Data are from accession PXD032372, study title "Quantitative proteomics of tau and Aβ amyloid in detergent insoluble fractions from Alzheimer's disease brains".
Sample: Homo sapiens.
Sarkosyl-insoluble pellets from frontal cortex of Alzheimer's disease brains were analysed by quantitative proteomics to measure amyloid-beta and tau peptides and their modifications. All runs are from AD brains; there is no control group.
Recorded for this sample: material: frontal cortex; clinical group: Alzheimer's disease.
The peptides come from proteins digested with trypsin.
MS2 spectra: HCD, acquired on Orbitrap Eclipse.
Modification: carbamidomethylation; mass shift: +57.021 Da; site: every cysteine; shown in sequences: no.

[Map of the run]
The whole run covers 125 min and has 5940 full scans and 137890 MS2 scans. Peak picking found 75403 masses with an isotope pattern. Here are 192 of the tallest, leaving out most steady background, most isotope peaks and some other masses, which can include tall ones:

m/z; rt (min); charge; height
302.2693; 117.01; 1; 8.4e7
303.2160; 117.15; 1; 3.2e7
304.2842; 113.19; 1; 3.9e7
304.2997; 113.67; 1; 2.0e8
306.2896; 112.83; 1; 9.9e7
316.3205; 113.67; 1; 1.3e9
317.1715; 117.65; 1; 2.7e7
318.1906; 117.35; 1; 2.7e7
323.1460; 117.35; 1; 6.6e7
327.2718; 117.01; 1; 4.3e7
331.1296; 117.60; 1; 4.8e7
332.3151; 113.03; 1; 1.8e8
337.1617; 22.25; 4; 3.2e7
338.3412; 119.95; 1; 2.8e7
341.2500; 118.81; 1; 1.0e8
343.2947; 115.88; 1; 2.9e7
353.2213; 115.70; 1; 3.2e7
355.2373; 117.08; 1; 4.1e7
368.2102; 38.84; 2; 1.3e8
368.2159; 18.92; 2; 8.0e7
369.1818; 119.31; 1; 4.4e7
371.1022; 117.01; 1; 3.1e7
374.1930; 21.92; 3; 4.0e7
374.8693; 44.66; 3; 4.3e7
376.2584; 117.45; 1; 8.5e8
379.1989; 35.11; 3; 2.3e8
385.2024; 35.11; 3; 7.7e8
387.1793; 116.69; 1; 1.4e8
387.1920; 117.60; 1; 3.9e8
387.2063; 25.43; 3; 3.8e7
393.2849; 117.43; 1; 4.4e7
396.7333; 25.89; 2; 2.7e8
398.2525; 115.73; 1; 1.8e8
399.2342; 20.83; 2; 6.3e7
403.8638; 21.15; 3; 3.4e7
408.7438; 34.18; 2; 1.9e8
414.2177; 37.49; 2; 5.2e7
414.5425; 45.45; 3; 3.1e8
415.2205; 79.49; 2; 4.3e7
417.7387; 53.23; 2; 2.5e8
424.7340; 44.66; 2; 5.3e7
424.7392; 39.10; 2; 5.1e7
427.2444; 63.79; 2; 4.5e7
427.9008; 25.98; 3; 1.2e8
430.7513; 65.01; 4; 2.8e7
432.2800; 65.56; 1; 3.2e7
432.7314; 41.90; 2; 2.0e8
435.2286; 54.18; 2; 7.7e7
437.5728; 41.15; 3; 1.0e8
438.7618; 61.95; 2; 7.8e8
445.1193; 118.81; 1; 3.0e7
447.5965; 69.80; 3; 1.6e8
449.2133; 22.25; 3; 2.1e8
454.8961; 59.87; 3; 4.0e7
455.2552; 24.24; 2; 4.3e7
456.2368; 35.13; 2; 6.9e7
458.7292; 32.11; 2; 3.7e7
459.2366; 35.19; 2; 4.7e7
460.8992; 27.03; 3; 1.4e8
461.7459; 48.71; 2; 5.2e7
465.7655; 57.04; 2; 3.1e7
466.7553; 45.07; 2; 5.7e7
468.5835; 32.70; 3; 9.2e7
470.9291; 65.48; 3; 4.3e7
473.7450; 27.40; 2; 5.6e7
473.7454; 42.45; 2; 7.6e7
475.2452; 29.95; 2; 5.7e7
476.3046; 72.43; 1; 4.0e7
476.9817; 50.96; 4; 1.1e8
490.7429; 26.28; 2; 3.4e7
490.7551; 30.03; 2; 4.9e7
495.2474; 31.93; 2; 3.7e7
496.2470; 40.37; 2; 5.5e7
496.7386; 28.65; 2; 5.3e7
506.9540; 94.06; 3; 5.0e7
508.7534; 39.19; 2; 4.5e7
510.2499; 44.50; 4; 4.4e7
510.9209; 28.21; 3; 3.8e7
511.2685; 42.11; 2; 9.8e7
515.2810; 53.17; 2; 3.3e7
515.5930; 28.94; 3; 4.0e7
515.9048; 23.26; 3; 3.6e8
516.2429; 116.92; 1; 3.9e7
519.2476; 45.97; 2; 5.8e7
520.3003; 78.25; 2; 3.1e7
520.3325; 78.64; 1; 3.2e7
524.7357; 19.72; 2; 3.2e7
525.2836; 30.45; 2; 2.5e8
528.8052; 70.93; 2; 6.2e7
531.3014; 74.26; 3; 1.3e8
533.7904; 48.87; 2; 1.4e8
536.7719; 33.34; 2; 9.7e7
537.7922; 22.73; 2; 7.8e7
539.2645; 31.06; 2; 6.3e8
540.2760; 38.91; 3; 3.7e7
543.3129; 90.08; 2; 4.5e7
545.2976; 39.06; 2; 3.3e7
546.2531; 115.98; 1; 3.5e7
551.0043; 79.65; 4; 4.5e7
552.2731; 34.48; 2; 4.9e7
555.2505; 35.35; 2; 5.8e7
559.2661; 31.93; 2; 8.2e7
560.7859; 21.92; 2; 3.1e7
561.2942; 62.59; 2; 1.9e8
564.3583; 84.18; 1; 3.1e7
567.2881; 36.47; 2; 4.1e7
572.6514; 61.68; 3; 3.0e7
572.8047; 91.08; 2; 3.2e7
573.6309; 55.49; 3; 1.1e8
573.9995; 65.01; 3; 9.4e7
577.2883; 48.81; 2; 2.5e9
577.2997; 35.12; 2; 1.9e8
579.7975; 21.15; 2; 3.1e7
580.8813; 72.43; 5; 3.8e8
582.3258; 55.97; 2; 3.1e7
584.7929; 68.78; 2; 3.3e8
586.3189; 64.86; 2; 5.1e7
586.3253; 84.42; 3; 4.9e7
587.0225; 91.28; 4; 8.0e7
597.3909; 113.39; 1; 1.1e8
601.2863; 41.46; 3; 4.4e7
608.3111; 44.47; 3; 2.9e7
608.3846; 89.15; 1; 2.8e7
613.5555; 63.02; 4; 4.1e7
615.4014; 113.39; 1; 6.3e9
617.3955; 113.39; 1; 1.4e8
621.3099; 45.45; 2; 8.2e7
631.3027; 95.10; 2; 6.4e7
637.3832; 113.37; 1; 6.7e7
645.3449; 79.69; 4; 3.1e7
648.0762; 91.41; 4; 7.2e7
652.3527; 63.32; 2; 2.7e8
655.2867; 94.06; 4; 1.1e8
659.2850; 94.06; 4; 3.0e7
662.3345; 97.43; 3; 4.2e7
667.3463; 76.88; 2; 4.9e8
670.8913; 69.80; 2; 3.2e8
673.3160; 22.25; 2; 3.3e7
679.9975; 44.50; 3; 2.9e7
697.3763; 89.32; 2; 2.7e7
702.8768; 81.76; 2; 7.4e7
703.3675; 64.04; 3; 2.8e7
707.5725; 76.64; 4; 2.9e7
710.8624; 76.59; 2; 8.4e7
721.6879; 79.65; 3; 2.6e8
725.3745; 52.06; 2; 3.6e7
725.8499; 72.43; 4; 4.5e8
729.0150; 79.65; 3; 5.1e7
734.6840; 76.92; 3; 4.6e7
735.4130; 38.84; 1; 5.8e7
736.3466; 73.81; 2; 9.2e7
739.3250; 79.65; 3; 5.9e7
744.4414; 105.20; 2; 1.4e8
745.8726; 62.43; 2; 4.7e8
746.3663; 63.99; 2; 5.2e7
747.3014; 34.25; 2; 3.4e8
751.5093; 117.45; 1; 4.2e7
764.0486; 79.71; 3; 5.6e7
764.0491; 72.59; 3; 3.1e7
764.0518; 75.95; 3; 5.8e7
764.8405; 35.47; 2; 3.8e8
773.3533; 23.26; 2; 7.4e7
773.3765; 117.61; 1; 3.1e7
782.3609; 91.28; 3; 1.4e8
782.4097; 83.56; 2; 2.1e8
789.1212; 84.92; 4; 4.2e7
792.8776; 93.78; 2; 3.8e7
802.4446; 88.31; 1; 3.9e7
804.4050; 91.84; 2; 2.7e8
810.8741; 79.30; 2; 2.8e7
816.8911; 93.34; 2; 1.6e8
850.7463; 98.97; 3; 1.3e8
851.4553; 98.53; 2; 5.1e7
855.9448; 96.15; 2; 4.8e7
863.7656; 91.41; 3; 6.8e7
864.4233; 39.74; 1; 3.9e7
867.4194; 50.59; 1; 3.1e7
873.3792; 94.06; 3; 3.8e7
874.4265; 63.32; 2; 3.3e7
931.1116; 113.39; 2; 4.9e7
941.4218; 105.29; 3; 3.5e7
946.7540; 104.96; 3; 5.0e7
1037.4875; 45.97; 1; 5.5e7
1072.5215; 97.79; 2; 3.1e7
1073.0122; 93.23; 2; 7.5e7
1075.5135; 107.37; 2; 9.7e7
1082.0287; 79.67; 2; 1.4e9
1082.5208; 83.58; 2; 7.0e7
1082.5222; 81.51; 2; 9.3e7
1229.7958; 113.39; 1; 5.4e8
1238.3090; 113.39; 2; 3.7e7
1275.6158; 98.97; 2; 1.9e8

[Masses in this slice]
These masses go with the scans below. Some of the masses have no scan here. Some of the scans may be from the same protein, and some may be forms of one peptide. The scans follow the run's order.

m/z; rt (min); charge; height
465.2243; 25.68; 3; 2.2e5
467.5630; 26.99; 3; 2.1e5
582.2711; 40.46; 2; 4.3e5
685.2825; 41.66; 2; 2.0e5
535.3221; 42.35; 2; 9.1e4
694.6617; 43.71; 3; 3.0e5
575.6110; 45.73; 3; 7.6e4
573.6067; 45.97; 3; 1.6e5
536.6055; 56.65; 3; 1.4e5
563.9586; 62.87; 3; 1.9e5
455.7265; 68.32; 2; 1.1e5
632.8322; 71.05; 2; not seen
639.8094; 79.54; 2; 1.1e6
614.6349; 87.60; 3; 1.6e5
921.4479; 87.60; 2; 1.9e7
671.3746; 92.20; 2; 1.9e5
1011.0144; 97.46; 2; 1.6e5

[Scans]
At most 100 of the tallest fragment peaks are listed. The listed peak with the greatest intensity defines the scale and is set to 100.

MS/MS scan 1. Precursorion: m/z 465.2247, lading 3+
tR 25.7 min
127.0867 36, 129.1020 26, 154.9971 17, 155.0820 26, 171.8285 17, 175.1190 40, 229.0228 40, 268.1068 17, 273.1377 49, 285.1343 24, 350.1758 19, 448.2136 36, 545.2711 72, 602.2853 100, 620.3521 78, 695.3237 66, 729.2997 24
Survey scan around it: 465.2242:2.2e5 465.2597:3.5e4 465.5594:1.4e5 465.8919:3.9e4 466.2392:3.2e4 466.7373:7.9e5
Assignment: FHPGAGAGPGPGTDR 0.90
Protein: T-box brain protein 1 (TBR1, Q16650)
Marked peaks: 175.12 = y1+, 448.21 = y4+, 545.27 = y5+, 273.14 = y5++, 602.29 = y6+, 350.18 = y7++, 285.13 = b2+, 695.32 = b8+, 127.09 = int PG-CO, 155.08 = int PG

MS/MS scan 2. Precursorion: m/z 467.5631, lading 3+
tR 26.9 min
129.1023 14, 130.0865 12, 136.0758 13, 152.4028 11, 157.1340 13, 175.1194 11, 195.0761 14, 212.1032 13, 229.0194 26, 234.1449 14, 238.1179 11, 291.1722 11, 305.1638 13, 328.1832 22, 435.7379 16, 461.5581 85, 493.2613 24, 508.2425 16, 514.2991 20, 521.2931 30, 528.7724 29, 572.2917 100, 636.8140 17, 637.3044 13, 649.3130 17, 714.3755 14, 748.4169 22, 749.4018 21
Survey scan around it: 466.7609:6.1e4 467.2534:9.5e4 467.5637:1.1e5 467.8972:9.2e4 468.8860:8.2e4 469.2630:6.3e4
Assignment: QESADRAEELPR 0.99
Protein: Spectrin beta chain, non-erythrocytic 4 (SPTBN4, Q9H254)
Marked peaks: 175.12 = y1+, 514.30 = y4+, 714.38 = y6+, 435.74 = y7++, 493.26 = y8++, 528.77 = y9++, 572.29 = y10++, 636.81 = y11++, 461.56 = precursor-H2O+++

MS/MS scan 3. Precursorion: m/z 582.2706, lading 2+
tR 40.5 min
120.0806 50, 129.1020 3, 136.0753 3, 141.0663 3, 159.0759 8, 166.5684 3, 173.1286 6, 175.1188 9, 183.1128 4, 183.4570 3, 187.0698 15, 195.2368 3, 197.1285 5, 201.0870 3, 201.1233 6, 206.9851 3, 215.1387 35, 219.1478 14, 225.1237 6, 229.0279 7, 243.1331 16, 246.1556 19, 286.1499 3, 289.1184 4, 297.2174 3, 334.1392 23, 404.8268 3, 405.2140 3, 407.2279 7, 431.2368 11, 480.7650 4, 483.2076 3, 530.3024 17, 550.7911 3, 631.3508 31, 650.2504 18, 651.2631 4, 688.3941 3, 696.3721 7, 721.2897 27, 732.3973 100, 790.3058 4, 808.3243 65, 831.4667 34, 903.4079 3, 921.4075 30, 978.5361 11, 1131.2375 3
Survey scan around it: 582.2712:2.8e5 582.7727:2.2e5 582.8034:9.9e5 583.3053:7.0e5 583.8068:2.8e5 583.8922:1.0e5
Assignment: ELLSACEDAR 0.99
Protein: Spectrin beta chain, non-erythrocytic 4 (SPTBN4, Q9H254)
Marked peaks: 175.12 = y1+, 246.16 = y2+, 650.25 = y5+, 721.29 = y6+, 808.32 = y7+, 921.41 = y8+, 243.13 = b2+, 790.31 = y7-H2O+, 225.12 = b2-H2O+, 215.14 = a2+
Further peaks fit a co-eluting peptide: GEFVTTVQQR (2+), giving 187.07 = b2+, 334.14 = b3+, 431.24 = y3+, 530.30 = y4+, 631.35 = y5+, 732.40 = y6+, 831.47 = y7+, 978.54 = y8+

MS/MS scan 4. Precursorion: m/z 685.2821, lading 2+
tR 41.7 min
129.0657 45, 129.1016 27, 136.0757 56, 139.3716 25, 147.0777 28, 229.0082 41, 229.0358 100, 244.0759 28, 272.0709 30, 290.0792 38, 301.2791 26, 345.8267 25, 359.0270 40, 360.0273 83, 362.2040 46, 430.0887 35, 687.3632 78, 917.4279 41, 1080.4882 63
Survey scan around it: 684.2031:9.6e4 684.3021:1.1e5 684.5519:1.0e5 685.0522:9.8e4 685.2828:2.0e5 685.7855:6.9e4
Assignment: ECYDDPDISAGK 0.90
Protein: Ubiquitin carboxyl-terminal hydrolase CYLD (CYLD, Q9NQC7)
Marked peaks: 362.20 = y4+, 687.36 = y7+, 917.43 = y9+, 1080.49 = y10+, 290.08 = b2+, 129.10 = y1-H2O+, 272.07 = b2-H2O+, 129.07 = int AG, 136.08 = imm. Y

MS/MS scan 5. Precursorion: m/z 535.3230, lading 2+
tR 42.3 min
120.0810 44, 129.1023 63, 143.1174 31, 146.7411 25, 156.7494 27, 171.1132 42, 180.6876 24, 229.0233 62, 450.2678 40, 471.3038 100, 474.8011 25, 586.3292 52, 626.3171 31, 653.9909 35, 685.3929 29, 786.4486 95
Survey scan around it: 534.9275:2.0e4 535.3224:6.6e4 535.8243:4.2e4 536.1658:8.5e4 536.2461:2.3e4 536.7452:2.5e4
Assignment: GLLTVDPAKR 0.99
Protein: Ribosomal protein S6 kinase alpha-4 (RPS6KA4, O75676)
Marked peaks: 471.30 = y4+, 586.33 = y5+, 685.39 = y6+, 786.45 = y7+, 450.27 = y8++, 171.11 = b2+, 143.12 = a2+

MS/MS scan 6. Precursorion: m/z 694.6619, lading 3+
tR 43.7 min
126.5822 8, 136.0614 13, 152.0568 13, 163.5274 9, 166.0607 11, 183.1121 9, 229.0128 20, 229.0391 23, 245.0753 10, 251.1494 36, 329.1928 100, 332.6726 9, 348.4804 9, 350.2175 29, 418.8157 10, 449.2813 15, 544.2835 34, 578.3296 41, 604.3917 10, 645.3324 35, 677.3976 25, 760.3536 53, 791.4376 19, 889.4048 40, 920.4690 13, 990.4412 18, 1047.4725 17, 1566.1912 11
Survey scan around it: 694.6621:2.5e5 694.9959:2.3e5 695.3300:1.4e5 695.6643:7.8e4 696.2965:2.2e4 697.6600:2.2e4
Assignment: LHVVEVNEDGTEDTSQPGR 0.99
Protein: T-box brain protein 1 (TBR1, Q16650)
Marked peaks: 329.19 = y3+, 544.28 = y5+, 645.33 = y6+, 760.35 = y7+, 889.40 = y8+, 990.44 = y9+, 1047.47 = y10+, 251.15 = b2+, 350.22 = b3+, 449.28 = b4+, 578.33 = b5+, 677.40 = b6+, 791.44 = b7+, 920.47 = b8+, 245.08 = int ED

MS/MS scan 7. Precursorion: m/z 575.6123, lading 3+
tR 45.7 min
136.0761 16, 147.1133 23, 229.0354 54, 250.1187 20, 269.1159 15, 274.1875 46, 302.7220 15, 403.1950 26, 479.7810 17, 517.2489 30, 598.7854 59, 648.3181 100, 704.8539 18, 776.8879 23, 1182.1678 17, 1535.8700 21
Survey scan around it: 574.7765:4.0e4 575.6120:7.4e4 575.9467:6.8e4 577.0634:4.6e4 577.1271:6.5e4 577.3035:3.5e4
Assignment: GDGSIVYLDGDRTNSR 0.90
Protein: Deubiquitinating protein VCPIP1 (VCPIP1, Q96JH7)
Marked peaks: 403.20 = y7++, 517.25 = y9++, 598.79 = y10++, 648.32 = y11++, 704.85 = y12++, 776.89 = y14++, 136.08 = imm. Y

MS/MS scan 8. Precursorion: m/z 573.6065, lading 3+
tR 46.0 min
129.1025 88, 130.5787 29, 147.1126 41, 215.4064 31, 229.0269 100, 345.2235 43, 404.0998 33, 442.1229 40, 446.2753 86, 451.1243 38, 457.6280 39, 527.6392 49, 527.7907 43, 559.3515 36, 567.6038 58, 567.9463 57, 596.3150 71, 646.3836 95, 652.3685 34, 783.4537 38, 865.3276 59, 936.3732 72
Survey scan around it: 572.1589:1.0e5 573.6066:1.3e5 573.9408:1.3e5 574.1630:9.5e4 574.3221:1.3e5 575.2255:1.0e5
Assignment: [-17.0265]-QESAEHEAAHSLTLGR 0.99
Protein: Spectrin beta chain, non-erythrocytic 4 (SPTBN4, Q9H254)
Marked peaks: 345.22 = y3+, 446.28 = y4+, 559.35 = y5+, 646.38 = y6+, 783.45 = y7+, 527.79 = y10++, 596.32 = y11++, 865.33 = b8+, 936.37 = b9+, 567.60 = precursor-H2O+++

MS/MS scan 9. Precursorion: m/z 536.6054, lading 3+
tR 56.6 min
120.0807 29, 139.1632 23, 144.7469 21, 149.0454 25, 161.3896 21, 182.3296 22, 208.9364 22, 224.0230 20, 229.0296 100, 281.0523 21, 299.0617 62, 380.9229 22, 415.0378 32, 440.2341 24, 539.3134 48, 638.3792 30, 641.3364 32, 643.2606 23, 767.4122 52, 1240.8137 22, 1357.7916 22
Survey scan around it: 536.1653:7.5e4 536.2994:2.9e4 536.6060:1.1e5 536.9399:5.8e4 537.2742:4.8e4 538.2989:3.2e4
Assignment: VPDSLDDVEVVQHR 0.90
Protein: Spectrin beta chain, non-erythrocytic 4 (SPTBN4, Q9H254)
Marked peaks: 440.23 = y3+, 539.31 = y4+, 638.38 = y5+, 767.41 = y6+, 643.26 = int PDSLDD

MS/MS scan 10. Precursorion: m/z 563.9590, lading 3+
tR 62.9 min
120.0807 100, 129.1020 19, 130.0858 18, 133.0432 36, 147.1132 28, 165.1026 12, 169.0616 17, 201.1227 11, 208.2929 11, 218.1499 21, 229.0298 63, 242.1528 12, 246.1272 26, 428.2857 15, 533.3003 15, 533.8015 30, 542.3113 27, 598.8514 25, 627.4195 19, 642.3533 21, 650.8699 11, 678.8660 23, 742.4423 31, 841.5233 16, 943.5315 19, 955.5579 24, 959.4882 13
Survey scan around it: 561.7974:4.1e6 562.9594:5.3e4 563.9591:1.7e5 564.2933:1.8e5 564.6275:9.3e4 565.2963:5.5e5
Assignment: EGFCLQNVDKAPLAK 0.99
Protein: Ribosomal protein S6 kinase alpha-5 (RPS6KA5, O75582)
Marked peaks: 147.11 = y1+, 218.15 = y2+, 428.29 = y4+, 627.42 = y6+, 742.44 = y7+, 841.52 = y8+, 955.56 = y9+, 542.31 = y10++, 598.85 = y11++, 678.87 = y12++, 129.10 = y1-H2O+, 130.09 = y1-NH3+, 201.12 = y2-NH3+, 533.30 = y10-H2O++, 533.80 = y10-NH3++, 169.06 = b2-H2O+, 120.08 = imm. F, 133.04 = imm. C(cam)

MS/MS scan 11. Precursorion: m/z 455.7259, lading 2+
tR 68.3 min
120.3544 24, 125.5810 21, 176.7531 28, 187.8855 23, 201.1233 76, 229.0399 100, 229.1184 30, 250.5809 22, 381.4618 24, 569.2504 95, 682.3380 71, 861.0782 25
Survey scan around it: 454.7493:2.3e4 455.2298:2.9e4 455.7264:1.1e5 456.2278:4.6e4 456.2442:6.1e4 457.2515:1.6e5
Assignment: DLLCSFR 0.85
Protein: Diacylglycerol kinase theta (DGKQ, P52824)
Marked peaks: 569.25 = y4+, 682.34 = y5+, 229.12 = b2+, 201.12 = a2+

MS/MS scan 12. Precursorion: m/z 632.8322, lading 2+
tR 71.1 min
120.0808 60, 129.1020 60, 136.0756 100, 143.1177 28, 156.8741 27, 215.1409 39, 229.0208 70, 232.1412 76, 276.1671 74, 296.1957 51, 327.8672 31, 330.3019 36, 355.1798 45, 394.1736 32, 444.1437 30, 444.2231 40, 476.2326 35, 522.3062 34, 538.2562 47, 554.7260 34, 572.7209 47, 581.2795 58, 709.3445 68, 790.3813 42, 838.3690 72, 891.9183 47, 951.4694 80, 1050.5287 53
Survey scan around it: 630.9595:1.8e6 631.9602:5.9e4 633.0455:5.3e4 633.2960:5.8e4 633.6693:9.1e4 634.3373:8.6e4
Assignment: ITVLEQHPDGR 0.99
Protein: Caskin-1 (CASKIN1, Q8WXD9) (or a close relative)
Marked peaks: 232.14 = y2+, 444.22 = y4+, 581.28 = y5+, 709.34 = y6+, 838.37 = y7+, 951.47 = y8+, 476.23 = y8++, 1050.53 = y9+, 215.14 = b2+, 296.20 = b3-H2O+

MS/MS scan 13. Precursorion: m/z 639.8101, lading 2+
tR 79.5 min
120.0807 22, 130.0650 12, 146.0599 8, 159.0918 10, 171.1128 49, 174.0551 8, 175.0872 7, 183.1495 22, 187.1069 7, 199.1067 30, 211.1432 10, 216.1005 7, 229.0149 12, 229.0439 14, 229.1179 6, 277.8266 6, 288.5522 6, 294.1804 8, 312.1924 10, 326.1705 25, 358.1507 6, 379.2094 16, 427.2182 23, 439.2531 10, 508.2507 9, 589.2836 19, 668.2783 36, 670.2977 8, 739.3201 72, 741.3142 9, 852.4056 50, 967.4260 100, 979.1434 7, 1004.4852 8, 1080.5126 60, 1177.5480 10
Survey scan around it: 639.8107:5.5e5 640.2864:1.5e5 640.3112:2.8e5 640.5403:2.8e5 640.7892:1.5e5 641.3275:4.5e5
Assignment: TPLDLACEFGR 0.99
Protein: Caskin-1 (CASKIN1, Q8WXD9) (or a close relative)
Marked peaks: 379.21 = y3+, 508.25 = y4+, 668.28 = y5+, 739.32 = y6+, 852.41 = y7+, 967.43 = y8+, 1080.51 = y9+, 1177.55 = y10+, 589.28 = y10++, 199.11 = b2+, 312.19 = b3+, 427.22 = b4+, 294.18 = b3-H2O+, 171.11 = a2+, 183.15 = int PL-CO, 211.14 = int PL, 229.12 = int LD, 326.17 = int PLD, 439.25 = int PLDL, 120.08 = imm. F

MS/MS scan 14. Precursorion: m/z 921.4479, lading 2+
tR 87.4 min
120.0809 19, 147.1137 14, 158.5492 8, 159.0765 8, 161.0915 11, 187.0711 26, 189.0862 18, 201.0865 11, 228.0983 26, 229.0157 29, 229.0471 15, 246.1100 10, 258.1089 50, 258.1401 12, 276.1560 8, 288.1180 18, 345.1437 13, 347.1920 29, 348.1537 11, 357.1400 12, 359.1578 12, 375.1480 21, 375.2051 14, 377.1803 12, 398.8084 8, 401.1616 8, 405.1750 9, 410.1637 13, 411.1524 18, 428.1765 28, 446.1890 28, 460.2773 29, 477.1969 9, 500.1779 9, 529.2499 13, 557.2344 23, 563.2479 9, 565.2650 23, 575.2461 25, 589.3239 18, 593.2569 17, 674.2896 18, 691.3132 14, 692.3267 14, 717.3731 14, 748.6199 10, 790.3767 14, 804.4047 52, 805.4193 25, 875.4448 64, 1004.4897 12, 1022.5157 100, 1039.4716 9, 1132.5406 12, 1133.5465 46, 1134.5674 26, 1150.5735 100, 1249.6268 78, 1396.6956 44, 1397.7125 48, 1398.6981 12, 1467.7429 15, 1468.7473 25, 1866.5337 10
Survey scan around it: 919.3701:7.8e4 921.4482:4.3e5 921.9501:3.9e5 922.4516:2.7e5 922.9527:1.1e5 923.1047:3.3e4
Assignment: STGEAFVQFASQEIAEK 0.99
Protein: Heterogeneous nuclear ribonucleoprotein H2 (HNRNPH2, P55795) (or a close relative)
Marked peaks: 147.11 = y1+, 276.16 = y2+, 347.19 = y3+, 460.28 = y4+, 589.32 = y5+, 717.37 = y6+, 804.40 = y7+, 875.44 = y8+, 1022.52 = y9+, 1150.57 = y10+, 1249.63 = y11+, 1396.70 = y12+, 1467.74 = y13+, 189.09 = b2+, 246.11 = b3+, 375.15 = b4+, 446.19 = b5+, 593.26 = b6+, 692.33 = b7+, 258.14 = y2-H2O+, 1004.49 = y9-H2O+, 1133.55 = y10-NH3+, 790.38 = y14-NH3++, 228.10 = b3-H2O+, 357.14 = b4-H2O+, 428.18 = b5-H2O+, 575.25 = b6-H2O+, 161.09 = a2+, 565.27 = a6+, 159.08 = int TG, 187.07 = int GE, 201.09 = int EA, 258.11 = int QE, 288.12 = int TGE, 348.15 = int EAF, 359.16 = int TGEA, 375.21 = int FVQ, 405.18 = int GEAF, 120.08 = imm. F, 1468.75 = y13+ 13C

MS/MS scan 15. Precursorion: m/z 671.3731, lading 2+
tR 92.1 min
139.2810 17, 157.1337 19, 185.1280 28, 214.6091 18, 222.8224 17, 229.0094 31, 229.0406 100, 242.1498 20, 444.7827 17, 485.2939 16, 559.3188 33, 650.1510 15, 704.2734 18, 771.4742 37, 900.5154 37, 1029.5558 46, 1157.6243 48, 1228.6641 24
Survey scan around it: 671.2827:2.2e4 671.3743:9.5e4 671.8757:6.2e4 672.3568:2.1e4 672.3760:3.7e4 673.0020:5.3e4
Assignment: LAGAEEVLEAALR 0.99
Protein: Diacylglycerol kinase theta (DGKQ, P52824)
Marked peaks: 559.32 = y5+, 771.47 = y7+, 900.52 = y8+, 1029.56 = y9+, 1157.62 = y11+, 1228.66 = y12+, 185.13 = b2+, 242.15 = b3+, 157.13 = a2+

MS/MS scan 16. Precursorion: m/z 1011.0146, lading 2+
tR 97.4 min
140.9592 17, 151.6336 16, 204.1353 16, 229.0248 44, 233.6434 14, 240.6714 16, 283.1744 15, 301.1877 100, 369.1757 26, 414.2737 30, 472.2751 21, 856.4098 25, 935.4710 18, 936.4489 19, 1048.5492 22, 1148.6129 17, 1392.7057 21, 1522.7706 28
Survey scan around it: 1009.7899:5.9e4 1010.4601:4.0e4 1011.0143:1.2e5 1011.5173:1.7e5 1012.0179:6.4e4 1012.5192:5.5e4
Assignment: VGETIESGTVIFCDVLPGK 0.90
Protein: Ubiquitin carboxyl-terminal hydrolase CYLD (CYLD, Q9NQC7)
Marked peaks: 204.14 = y2+, 301.19 = y3+, 414.27 = y4+, 935.47 = y8+, 1048.55 = y9+, 1392.71 = y13+, 369.18 = b4-H2O+, 856.41 = b9-H2O+

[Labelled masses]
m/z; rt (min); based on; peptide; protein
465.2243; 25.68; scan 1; FHPGAGAGPGPGTDR; TBR1
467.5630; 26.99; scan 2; QESADRAEELPR; SPTBN4
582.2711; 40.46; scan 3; ELLSACEDAR; SPTBN4
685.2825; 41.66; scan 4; ECYDDPDISAGK; CYLD
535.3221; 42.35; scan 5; GLLTVDPAKR; RPS6KA4
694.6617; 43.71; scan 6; LHVVEVNEDGTEDTSQPGR; TBR1
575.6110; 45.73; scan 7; GDGSIVYLDGDRTNSR; VCPIP1
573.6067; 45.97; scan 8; [-17.0265]-QESAEHEAAHSLTLGR; SPTBN4
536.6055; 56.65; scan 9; VPDSLDDVEVVQHR; SPTBN4
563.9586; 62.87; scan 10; EGFCLQNVDKAPLAK; RPS6KA5
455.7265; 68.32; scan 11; DLLCSFR; DGKQ
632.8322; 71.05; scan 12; ITVLEQHPDGR; CASKIN1 (or a close relative)
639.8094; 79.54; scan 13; TPLDLACEFGR; CASKIN1 (or a close relative)
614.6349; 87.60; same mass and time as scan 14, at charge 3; STGEAFVQFASQEIAEK; HNRNPH2 (or a close relative)
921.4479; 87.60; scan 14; STGEAFVQFASQEIAEK; HNRNPH2 (or a close relative)
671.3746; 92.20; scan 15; LAGAEEVLEAALR; DGKQ
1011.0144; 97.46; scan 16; VGETIESGTVIFCDVLPGK; CYLD

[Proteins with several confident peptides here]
- Scans 1 and 6: 2 peptides of T-box brain protein 1 (TBR1, Q16650). These scans cover residues 337-355 and 445-459 of its 682 residues.
- Scans 2, 3, 8 and 9: 4 peptides of Spectrin beta chain, non-erythrocytic 4 (SPTBN4, Q9H254). These scans cover residues 909-922, 1926-1935, 2234-2245 and 2270-2285 of its 2564 residues.
- Scans 4 and 16: 2 peptides of Ubiquitin carboxyl-terminal hydrolase CYLD (CYLD, Q9NQC7). These scans cover residues 240-258 and 801-812 of its 956 residues.
- Scans 11 and 15: 2 peptides of Diacylglycerol kinase theta (DGKQ, P52824). These scans cover residues 322-334 and 604-610 of its 942 residues.
- Scans 12 and 13: 2 peptides of Caskin-1 (CASKIN1, Q8WXD9). These scans cover residues 150-160 and 309-319 of its 1431 residues. Each could also come from a close relative.